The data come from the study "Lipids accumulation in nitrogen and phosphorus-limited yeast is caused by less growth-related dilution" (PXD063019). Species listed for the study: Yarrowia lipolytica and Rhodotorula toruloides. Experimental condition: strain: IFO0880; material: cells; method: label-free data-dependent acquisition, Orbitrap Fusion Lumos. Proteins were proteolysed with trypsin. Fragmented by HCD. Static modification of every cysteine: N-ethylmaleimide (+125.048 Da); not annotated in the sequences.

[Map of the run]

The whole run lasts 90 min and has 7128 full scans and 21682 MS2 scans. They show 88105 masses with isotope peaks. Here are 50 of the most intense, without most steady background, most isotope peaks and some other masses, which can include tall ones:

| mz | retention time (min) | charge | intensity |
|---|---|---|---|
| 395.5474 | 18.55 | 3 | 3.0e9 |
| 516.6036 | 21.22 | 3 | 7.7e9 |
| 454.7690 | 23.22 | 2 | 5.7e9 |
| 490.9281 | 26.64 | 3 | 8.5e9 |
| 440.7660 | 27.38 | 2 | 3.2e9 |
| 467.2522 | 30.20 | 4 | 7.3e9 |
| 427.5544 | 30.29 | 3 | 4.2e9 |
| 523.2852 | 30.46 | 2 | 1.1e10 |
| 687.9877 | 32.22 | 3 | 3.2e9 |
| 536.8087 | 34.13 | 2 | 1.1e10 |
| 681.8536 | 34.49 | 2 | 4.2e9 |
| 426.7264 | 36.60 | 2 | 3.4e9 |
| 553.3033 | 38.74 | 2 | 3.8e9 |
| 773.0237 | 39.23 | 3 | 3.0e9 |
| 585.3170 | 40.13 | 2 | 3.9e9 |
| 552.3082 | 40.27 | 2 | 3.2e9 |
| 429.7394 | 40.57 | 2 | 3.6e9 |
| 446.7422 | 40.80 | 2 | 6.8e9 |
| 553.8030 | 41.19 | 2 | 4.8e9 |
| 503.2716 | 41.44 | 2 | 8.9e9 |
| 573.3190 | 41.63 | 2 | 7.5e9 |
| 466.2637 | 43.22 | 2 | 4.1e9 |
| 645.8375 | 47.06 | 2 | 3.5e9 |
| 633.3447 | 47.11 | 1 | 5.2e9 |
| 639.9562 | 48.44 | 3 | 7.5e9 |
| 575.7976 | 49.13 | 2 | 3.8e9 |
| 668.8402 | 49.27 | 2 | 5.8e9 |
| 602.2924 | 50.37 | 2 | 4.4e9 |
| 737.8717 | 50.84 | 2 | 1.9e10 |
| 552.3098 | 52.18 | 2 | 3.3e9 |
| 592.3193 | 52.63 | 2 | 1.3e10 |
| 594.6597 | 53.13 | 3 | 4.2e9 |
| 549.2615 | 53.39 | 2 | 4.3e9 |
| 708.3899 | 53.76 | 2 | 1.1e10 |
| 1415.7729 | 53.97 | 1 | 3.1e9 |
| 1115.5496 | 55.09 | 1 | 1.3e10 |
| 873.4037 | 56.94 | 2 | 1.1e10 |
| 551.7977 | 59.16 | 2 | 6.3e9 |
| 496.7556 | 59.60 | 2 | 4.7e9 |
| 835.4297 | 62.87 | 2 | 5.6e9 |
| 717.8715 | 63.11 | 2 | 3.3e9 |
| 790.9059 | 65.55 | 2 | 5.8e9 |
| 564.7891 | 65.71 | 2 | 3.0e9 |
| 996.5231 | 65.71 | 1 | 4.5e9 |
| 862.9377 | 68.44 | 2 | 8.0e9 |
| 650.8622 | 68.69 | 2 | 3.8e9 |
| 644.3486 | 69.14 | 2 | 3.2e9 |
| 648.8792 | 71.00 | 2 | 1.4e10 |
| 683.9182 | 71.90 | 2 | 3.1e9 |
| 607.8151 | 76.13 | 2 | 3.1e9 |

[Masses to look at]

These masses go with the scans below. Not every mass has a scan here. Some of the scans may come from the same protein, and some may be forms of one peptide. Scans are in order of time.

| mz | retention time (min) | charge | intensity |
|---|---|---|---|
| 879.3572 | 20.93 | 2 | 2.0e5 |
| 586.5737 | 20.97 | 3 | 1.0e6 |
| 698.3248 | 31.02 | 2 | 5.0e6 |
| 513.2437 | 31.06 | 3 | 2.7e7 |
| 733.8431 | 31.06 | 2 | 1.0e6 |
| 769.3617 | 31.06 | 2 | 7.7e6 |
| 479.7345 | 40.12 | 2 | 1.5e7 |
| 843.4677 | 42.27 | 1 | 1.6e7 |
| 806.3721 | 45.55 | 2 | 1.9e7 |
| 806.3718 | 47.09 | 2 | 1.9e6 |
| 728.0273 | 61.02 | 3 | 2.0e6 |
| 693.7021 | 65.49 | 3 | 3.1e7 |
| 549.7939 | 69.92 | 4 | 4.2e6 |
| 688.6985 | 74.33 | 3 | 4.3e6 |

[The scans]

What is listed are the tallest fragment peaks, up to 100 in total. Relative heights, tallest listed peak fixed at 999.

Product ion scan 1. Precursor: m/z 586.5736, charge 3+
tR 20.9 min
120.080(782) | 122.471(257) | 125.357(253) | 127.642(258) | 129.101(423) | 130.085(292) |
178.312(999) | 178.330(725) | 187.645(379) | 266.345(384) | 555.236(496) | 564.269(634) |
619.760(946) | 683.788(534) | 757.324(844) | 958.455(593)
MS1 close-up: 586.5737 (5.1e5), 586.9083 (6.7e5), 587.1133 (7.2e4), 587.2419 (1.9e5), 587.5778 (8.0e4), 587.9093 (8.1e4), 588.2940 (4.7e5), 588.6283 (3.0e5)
Explained peaks: 555.236 is y8 2+, 619.760 is y9 2+ +E, 683.788 is y10 2+ +Q, 757.324 is y11 2+ +F, 129.101 is y1-H2O, 130.085 is y1-NH3, 120.080 is imm. F
Peptide call: EDFQERDDENWM[Oxidation]K
Assignment confidence: 0.90
From: Succinate dehydrogenase [ubiquinone] flavoprotein subunit, mitochondrial (AAT19DRAFT_16281, A0A2T0A2W7)

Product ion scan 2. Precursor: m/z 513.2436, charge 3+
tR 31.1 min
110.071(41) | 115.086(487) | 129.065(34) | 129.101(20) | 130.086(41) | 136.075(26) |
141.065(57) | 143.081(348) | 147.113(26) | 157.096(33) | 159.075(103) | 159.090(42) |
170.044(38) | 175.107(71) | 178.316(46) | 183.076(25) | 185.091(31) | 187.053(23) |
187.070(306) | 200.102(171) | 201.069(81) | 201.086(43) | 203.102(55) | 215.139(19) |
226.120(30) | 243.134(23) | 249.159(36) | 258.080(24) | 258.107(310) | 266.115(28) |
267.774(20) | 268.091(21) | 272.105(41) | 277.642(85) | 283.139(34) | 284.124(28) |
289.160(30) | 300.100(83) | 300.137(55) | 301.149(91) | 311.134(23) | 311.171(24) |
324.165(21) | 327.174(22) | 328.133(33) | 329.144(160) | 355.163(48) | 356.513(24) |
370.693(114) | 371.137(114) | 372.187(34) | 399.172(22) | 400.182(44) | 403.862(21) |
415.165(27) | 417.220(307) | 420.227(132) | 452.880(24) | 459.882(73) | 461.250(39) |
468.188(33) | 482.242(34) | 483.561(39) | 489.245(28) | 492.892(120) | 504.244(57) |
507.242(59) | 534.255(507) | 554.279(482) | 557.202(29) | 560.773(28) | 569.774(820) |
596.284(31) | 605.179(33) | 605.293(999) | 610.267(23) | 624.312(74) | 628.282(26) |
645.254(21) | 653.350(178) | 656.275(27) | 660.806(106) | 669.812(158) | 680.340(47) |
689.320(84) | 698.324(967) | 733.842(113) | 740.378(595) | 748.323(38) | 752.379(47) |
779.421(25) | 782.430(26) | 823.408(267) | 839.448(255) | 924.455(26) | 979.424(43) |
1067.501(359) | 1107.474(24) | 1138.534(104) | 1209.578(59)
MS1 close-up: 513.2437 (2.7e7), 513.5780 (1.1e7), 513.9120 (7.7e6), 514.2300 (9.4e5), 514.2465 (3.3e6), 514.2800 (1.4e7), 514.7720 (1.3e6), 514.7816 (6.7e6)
Explained peaks: 289.160 is y2 +NR, 417.220 is y4 +GA, 554.279 is y5 +H, 277.642 is y5 2+, 653.350 is y6 +V, 327.174 is y6 2+, 740.378 is y7 +S, 370.693 is y7 2+, 839.448 is y8 +V, 420.227 is y8 2+, 1067.501 is y9 +C, 534.255 is y9 2+, 1138.534 is y10 +A, 569.774 is y10 2+, 1209.578 is y11 +A, 605.293 is y11 2+, 669.812 is y12 2+ +E, 698.324 is y13 2+ +G, 733.842 is y14 2+ +A, 143.081 is b2 +AA, 200.102 is b3 +G, 329.144 is b4 +E, 400.182 is b5 +A, 560.773 is y10-H2O 2+, 596.284 is y11-H2O 2+, 660.806 is y12-H2O 2+, 689.320 is y13-H2O 2+, 311.134 is b4-H2O, 115.086 is a2, 301.149 is a4, 372.187 is a5, 507.242 is precursor-H2O 3+, 129.065 is internal AG, 159.075 is internal GE-CO, 183.076 is internal EA-H2O, 187.070 is internal GE, 201.086 is internal EA, 258.107 is internal AGE, 272.105 is internal AC-CO, 300.100 is internal AC, 300.137 is internal CV-CO, 324.165 is internal SVH, 328.133 is internal CV, 371.137 is internal AAC, 415.165 is internal CVS, 110.071 is imm. H
Peptide call: AAGEAACVSVHGANR
Assignment confidence: 0.99
From: Succinate dehydrogenase [ubiquinone] flavoprotein subunit, mitochondrial (AAT19DRAFT_16281, A0A2T0A2W7)

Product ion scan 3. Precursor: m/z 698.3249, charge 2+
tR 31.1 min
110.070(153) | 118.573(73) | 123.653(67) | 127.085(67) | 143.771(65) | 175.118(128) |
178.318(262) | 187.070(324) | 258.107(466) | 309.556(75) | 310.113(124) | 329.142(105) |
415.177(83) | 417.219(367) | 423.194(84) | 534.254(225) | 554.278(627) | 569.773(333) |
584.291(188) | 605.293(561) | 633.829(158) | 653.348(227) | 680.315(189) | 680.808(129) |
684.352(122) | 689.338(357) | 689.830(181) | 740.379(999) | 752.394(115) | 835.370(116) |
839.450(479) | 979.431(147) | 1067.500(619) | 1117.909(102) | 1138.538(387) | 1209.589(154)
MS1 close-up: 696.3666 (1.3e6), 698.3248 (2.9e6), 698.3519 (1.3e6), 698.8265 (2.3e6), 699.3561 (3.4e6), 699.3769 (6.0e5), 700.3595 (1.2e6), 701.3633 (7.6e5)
Relative to scan 2, this peptide measures about 142.07 Da lighter. The peaks in common include that scan's y7, y8, y9, y9 2+, y10, y10 2+, y11 and y11 2+. Moved by the same mass: scan 2's b4 to 187.070 (b2 here), b5 to 258.107 (b3 here).
Explained peaks: 175.118 is y1 +R, 417.219 is y4 +GAN, 554.278 is y5 +H, 653.348 is y6 +V, 740.379 is y7 +S, 839.450 is y8 +V, 1067.500 is y9 +C, 534.254 is y9 2+, 1138.538 is y10 +A, 569.773 is y10 2+, 1209.589 is y11 +A, 605.293 is y11 2+, 187.070 is b2 +GE, 258.107 is b3 +A, 329.142 is b4 +A, 979.431 is b9, 110.070 is imm. H
Peptide call: GEAACVSVHGANR
Assignment confidence: 0.99
From: Succinate dehydrogenase [ubiquinone] flavoprotein subunit, mitochondrial (AAT19DRAFT_16281, A0A2T0A2W7)

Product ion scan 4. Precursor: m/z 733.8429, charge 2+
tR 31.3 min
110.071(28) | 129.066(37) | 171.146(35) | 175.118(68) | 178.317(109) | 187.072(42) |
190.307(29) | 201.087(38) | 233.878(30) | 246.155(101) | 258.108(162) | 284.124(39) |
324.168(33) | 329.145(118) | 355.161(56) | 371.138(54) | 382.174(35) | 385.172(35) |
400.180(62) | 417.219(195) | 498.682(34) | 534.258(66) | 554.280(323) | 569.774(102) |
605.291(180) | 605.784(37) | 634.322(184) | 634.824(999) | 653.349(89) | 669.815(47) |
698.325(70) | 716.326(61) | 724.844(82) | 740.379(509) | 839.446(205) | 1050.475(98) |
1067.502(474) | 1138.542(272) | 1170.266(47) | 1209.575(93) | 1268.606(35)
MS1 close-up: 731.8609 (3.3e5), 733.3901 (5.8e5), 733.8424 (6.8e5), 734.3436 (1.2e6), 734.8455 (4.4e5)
Compared with scan 3, this peptide measures about 71.04 Da heavier. Shared peaks include scan 3's y7, y8, y9, y9 2+, y10, y10 2+, y11 and y11 2+. Moved by the same mass: scan 3's b2 to 258.108 (b3 here), b3 to 329.145 (b4 here), b4 to 400.180 (b5 here), b9 to 1050.475 (b10 here).
Explained peaks: 175.118 is y1 +R, 417.219 is y4 +GAN, 554.280 is y5 +H, 653.349 is y6 +V, 740.379 is y7 +S, 839.446 is y8 +V, 1067.502 is y9 +C, 534.258 is y9 2+, 1138.542 is y10 +A, 569.774 is y10 2+, 1209.575 is y11 +A, 605.291 is y11 2+, 669.815 is y12 2+ +E, 698.325 is y13 2+ +G, 129.066 is b2 +AG, 258.108 is b3 +E, 329.145 is b4 +A, 400.180 is b5 +A, 1050.475 is b10, 382.174 is b5-H2O, 724.844 is precursor-H2O 2+, 187.072 is internal GE, 201.087 is internal EA, 324.168 is internal SVH, 371.138 is internal AAC, 110.071 is imm. H
Peptide call: AGEAACVSVHGANR
Assignment confidence: 0.99
From: Succinate dehydrogenase [ubiquinone] flavoprotein subunit, mitochondrial (AAT19DRAFT_16281, A0A2T0A2W7)

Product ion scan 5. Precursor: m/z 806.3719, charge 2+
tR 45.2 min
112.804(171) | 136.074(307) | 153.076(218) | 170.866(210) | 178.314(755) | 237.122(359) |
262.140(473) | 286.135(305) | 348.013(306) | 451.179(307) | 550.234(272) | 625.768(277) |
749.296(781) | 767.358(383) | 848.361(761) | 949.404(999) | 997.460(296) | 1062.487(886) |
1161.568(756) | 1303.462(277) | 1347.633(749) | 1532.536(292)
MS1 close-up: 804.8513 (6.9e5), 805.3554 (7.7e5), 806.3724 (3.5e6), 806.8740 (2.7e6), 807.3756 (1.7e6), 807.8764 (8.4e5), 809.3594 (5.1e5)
Explained peaks: 262.140 is y2 +DK, 749.296 is y7, 848.361 is y8 +V, 949.404 is y9 +T, 1062.487 is y10 +L, 1161.568 is y11 +V, 1347.633 is y13 +GE, 451.179 is b4, 237.122 is a2, 136.074 is imm. Y
Peptide call: YTGEVLTVGEN[Deamidated]GEDK
Assignment confidence: 0.90
From: Succinate dehydrogenase [ubiquinone] flavoprotein subunit, mitochondrial (AAT19DRAFT_16281, A0A2T0A2W7)

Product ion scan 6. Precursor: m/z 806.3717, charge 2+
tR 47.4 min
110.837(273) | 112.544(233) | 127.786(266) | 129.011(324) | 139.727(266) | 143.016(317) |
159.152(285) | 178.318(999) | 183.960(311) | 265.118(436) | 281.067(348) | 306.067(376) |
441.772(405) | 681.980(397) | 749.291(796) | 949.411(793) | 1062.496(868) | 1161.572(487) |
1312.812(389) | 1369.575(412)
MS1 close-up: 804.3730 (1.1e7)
The same precursor as scan 5, but 2 min later. Recurring here: scan 5's y7, y9, y10 and y11.
Explained peaks: 749.291 is y7, 949.411 is y9 +TV, 1062.496 is y10 +L, 1161.572 is y11 +V, 265.118 is b2 +YT
Peptide call: YTGEVLTVGEN[Deamidated]GEDK
Assignment confidence: 0.80
From: Succinate dehydrogenase [ubiquinone] flavoprotein subunit, mitochondrial (AAT19DRAFT_16281, A0A2T0A2W7), if the peptide is right

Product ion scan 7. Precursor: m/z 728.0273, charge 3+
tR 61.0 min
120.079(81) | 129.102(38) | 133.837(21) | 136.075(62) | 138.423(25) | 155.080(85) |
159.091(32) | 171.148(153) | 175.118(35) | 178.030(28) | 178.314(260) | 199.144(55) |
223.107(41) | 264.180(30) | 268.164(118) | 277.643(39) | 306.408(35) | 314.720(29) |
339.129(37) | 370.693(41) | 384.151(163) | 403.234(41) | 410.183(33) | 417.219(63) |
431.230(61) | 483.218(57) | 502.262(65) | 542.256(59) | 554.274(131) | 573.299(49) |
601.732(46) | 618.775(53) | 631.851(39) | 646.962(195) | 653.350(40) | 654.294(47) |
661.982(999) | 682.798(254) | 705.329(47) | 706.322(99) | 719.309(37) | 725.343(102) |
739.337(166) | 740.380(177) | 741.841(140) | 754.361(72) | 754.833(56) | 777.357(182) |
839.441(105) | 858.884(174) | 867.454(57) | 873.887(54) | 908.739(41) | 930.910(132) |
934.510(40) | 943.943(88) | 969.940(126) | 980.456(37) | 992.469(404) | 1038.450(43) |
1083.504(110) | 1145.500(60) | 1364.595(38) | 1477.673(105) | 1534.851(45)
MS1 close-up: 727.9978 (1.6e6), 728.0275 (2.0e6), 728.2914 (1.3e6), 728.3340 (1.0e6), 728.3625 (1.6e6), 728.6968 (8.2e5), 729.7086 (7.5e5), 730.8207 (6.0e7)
Explained peaks: no assignments
Peptide call: no confident match

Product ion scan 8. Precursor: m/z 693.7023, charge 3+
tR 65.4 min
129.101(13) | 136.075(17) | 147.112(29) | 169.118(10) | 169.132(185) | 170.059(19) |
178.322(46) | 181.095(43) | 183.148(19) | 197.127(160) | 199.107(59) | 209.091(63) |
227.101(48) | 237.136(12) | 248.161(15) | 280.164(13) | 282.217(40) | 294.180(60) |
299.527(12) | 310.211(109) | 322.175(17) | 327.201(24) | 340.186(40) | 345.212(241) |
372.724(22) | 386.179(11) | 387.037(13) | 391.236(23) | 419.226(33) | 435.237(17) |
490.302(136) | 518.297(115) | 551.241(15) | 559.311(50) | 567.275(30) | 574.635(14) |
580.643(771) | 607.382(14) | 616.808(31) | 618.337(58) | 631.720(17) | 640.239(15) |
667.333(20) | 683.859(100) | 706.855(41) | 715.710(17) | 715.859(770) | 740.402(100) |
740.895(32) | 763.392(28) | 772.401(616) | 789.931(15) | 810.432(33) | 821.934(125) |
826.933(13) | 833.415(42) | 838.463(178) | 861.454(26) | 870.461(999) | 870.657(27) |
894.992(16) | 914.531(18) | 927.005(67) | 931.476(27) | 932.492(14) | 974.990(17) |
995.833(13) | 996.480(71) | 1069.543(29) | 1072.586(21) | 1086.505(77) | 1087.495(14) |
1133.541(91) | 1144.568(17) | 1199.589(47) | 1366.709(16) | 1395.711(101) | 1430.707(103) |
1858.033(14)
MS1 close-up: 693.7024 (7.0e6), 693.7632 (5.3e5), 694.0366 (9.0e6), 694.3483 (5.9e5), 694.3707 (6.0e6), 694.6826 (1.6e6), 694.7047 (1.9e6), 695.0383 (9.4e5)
Explained peaks: 147.112 is y1 +K, 248.161 is y2 +T, 345.212 is y3 +P, 833.415 is y8, 996.480 is y9 +Y, 1133.541 is y10 +H, 567.275 is y10 2+, 616.808 is y11 2+ +V, 667.333 is y12 2+ +T, 1430.707 is y13 +P, 715.859 is y13 2+, 772.401 is y14 2+ +L, 821.934 is y15 2+ +V, 870.461 is y16 2+ +P, 580.643 is y16 3+, 927.005 is y17 2+ +I, 618.337 is y17 3+, 227.101 is b2 +EP, 340.186 is b3 +I, 129.101 is y1-H2O, 327.201 is y3-H2O, 1069.543 is y10-CH4SO, 1366.709 is y13-CH4SO, 683.859 is y13-CH4SO 2+, 706.855 is y13-H2O 2+, 740.402 is y14-CH4SO 2+, 763.392 is y14-H2O 2+, 789.931 is y15-CH4SO 2+, 838.463 is y16-CH4SO 2+, 861.454 is y16-H2O 2+, 209.091 is b2-H2O, 322.175 is b3-H2O, 419.226 is b4-H2O, 518.297 is b5-H2O, 199.107 is a2, 169.132 is internal PV-CO, 197.127 is internal PV, 237.136 is internal VH, 310.211 is internal IPV, 435.237 is internal PTVH, 607.382 is internal PVLPTV, 136.075 is imm. Y
Peptide call: EPIPVLPTVHYNM[Oxidation]GGIPTK
Assignment confidence: 0.99
From: Succinate dehydrogenase [ubiquinone] flavoprotein subunit, mitochondrial (AAT19DRAFT_16281, A0A2T0A2W7)

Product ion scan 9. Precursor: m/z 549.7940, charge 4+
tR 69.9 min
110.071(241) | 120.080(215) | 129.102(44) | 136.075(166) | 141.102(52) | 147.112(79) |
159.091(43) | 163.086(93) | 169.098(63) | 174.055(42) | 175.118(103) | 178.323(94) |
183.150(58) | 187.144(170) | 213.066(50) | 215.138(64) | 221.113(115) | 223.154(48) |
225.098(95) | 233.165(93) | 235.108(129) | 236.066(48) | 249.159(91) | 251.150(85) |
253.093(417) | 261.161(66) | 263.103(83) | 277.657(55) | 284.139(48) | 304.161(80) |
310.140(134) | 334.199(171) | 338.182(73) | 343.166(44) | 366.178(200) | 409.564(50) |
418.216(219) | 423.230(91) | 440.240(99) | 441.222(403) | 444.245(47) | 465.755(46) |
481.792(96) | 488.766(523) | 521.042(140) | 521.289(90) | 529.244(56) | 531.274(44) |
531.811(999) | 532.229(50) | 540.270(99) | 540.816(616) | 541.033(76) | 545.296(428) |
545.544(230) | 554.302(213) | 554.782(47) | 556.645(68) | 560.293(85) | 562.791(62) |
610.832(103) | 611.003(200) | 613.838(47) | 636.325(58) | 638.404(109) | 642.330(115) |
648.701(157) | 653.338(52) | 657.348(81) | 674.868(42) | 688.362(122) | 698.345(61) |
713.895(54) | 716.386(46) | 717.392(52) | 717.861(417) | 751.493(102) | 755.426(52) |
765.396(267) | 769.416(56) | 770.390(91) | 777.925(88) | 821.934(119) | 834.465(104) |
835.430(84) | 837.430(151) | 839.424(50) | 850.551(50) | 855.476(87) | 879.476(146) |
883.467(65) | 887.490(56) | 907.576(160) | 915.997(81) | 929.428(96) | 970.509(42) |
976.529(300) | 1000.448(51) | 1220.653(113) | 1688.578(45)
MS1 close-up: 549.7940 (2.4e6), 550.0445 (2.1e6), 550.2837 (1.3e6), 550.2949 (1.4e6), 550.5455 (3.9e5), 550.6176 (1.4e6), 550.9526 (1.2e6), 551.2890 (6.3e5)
Explained peaks: 175.118 is y1 +R, 304.161 is y2 +E, 441.222 is y3 +H, 221.113 is y3 2+, 554.302 is y4 +L, 277.657 is y4 2+, 334.199 is y5 2+ +I, 879.476 is y7 +PD, 440.240 is y7 2+, 976.529 is y8 +P, 488.766 is y8 2+, 545.296 is y9 2+ +L, 613.838 is y10 2+ +H, 409.564 is y10 3+, 657.348 is y11 2+ +S, 713.895 is y12 2+ +L, 777.925 is y13 2+ +Q, 834.465 is y14 2+ +L, 556.645 is y14 3+, 915.997 is y15 2+ +Y, 611.003 is y15 3+, 648.701 is y16 3+ +I, 521.042 is y17 4+ +H, 253.093 is b2 +DH, 366.178 is b3 +I, 529.244 is b4 +Y, 642.330 is b5 +L, 770.390 is b6 +Q, 883.467 is b7 +L, 970.509 is b8 +S, 1220.653 is b10 +HL, 610.832 is b10 2+, 765.396 is b13 2+ +PPD, 821.934 is b14 2+ +I, 769.416 is y13-NH3 2+, 225.098 is a2, 338.182 is a3, 855.476 is a7, 545.544 is precursor-NH3 4+, 223.154 is internal HI-CO, 251.150 is internal HI, 310.140 is internal PPD, 110.071 is imm. H, 136.075 is imm. Y, 521.289 is y17 4+ isotope
Peptide call: DHIYLQLSHLPPDILHER
Assignment confidence: 0.99
From: Succinate dehydrogenase [ubiquinone] flavoprotein subunit, mitochondrial (AAT19DRAFT_16281, A0A2T0A2W7)

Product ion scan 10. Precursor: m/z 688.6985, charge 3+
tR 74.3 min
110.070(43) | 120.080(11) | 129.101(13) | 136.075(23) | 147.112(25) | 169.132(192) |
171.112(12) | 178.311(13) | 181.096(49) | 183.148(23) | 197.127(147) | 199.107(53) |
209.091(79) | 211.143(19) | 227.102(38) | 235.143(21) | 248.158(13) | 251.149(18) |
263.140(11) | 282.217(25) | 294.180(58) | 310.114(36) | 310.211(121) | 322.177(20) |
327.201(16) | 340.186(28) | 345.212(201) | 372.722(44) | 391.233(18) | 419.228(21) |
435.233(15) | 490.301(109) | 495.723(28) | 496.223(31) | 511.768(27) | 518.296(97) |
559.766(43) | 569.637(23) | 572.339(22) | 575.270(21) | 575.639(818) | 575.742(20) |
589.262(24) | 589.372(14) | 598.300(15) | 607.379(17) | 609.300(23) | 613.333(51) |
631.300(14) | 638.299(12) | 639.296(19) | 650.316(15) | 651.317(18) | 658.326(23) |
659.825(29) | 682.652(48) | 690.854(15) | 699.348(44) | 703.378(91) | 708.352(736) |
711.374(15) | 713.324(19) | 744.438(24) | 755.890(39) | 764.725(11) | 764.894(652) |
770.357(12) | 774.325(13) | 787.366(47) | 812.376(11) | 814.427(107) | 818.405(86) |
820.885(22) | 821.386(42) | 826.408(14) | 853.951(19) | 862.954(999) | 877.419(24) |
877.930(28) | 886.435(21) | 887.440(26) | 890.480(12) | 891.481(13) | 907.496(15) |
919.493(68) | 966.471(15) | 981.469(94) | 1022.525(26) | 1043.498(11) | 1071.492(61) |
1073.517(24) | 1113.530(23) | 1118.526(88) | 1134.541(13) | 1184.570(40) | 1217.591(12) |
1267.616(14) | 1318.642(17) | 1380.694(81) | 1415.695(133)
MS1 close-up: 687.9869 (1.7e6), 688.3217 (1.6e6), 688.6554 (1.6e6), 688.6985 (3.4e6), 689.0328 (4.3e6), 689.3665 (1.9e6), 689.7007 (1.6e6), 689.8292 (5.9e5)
Against scan 8, this peptide measures about 15.01 Da lighter. Shared peaks include that scan's b2, b3, y1, y2 and y3. Moved by the same mass, divided by the ion's charge: that scan's y8 to 818.405, y9 to 981.469, y10 to 1118.526, y10 2+ to 559.766, y11 2+ to 609.300.
Explained peaks: 147.112 is y1 +K, 248.158 is y2 +T, 345.212 is y3 +P, 572.339 is y6 +GGI, 703.378 is y7 +M, 818.405 is y8 +N[Deamidated], 981.469 is y9 +Y, 1118.526 is y10 +H, 559.766 is y10 2+, 1217.591 is y11 +V, 609.300 is y11 2+, 1318.642 is y12 +T, 659.825 is y12 2+, 1415.695 is y13 +P, 708.352 is y13 2+, 764.894 is y14 2+ +L, 814.427 is y15 2+ +V, 862.954 is y16 2+ +P, 575.639 is y16 3+, 919.493 is y17 2+ +I, 613.333 is y17 3+, 227.102 is b2 +EP, 340.186 is b3 +I, 129.101 is y1-H2O, 327.201 is y3-H2O, 651.317 is y12-NH3 2+, 699.348 is y13-H2O 2+, 755.890 is y14-H2O 2+, 853.951 is y16-H2O 2+, 209.091 is b2-H2O, 322.177 is b3-H2O, 419.228 is b4-H2O, 518.296 is b5-H2O, 199.107 is a2, 169.132 is internal PV-CO, 171.112 is internal GI, 183.148 is internal PI-CO, 197.127 is internal PV, 211.143 is internal PI, 310.211 is internal IPV, 435.233 is internal PTVH, 598.300 is internal PTVHY, 607.379 is internal PVLPTV, 713.324 is internal PTVHYN[Deamidated], 110.070 is imm. H, 136.075 is imm. Y
Peptide call: EPIPVLPTVHYN[Deamidated]MGGIPTK
Assignment confidence: 0.99
From: Succinate dehydrogenase [ubiquinone] flavoprotein subunit, mitochondrial (AAT19DRAFT_16281, A0A2T0A2W7)

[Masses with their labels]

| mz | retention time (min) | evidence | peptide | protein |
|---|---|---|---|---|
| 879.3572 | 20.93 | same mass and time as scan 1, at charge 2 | EDFQERDDENWM[Oxidation]K | Succinate dehydrogenase [ubiquinone] flavoprotein subunit, mitochondrial (A0A2T0A2W7) |
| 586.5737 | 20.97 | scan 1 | EDFQERDDENWM[Oxidation]K | Succinate dehydrogenase [ubiquinone] flavoprotein subunit, mitochondrial (A0A2T0A2W7) |
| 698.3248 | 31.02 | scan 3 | GEAACVSVHGANR | Succinate dehydrogenase [ubiquinone] flavoprotein subunit, mitochondrial (A0A2T0A2W7) |
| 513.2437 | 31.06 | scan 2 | AAGEAACVSVHGANR | Succinate dehydrogenase [ubiquinone] flavoprotein subunit, mitochondrial (A0A2T0A2W7) |
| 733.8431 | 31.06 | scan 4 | AGEAACVSVHGANR | Succinate dehydrogenase [ubiquinone] flavoprotein subunit, mitochondrial (A0A2T0A2W7) |
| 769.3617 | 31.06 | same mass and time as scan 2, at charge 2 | AAGEAACVSVHGANR | Succinate dehydrogenase [ubiquinone] flavoprotein subunit, mitochondrial (A0A2T0A2W7) |
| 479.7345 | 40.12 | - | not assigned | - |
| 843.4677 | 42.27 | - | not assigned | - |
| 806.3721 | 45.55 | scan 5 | YTGEVLTVGEN[Deamidated]GEDK | Succinate dehydrogenase [ubiquinone] flavoprotein subunit, mitochondrial (A0A2T0A2W7) |
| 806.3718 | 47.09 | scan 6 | YTGEVLTVGEN[Deamidated]GEDK (uncertain) | Succinate dehydrogenase [ubiquinone] flavoprotein subunit, mitochondrial (A0A2T0A2W7), if the peptide is right |
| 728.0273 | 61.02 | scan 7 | not assigned | - |
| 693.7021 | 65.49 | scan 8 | EPIPVLPTVHYNM[Oxidation]GGIPTK | Succinate dehydrogenase [ubiquinone] flavoprotein subunit, mitochondrial (A0A2T0A2W7) |
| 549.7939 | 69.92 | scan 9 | DHIYLQLSHLPPDILHER | Succinate dehydrogenase [ubiquinone] flavoprotein subunit, mitochondrial (A0A2T0A2W7) |
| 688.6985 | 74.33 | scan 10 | EPIPVLPTVHYN[Deamidated]MGGIPTK | Succinate dehydrogenase [ubiquinone] flavoprotein subunit, mitochondrial (A0A2T0A2W7) |

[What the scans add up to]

- Scans 1, 2, 3, 4, 5, 8, 9 and 10: 7 peptides of Succinate dehydrogenase [ubiquinone] flavoprotein subunit, mitochondrial (AAT19DRAFT_16281, A0A2T0A2W7). These scans cover residues 351-368, 387-420, 427-441 and 585-597 of its 717 residues. Scan 6 may belong here too.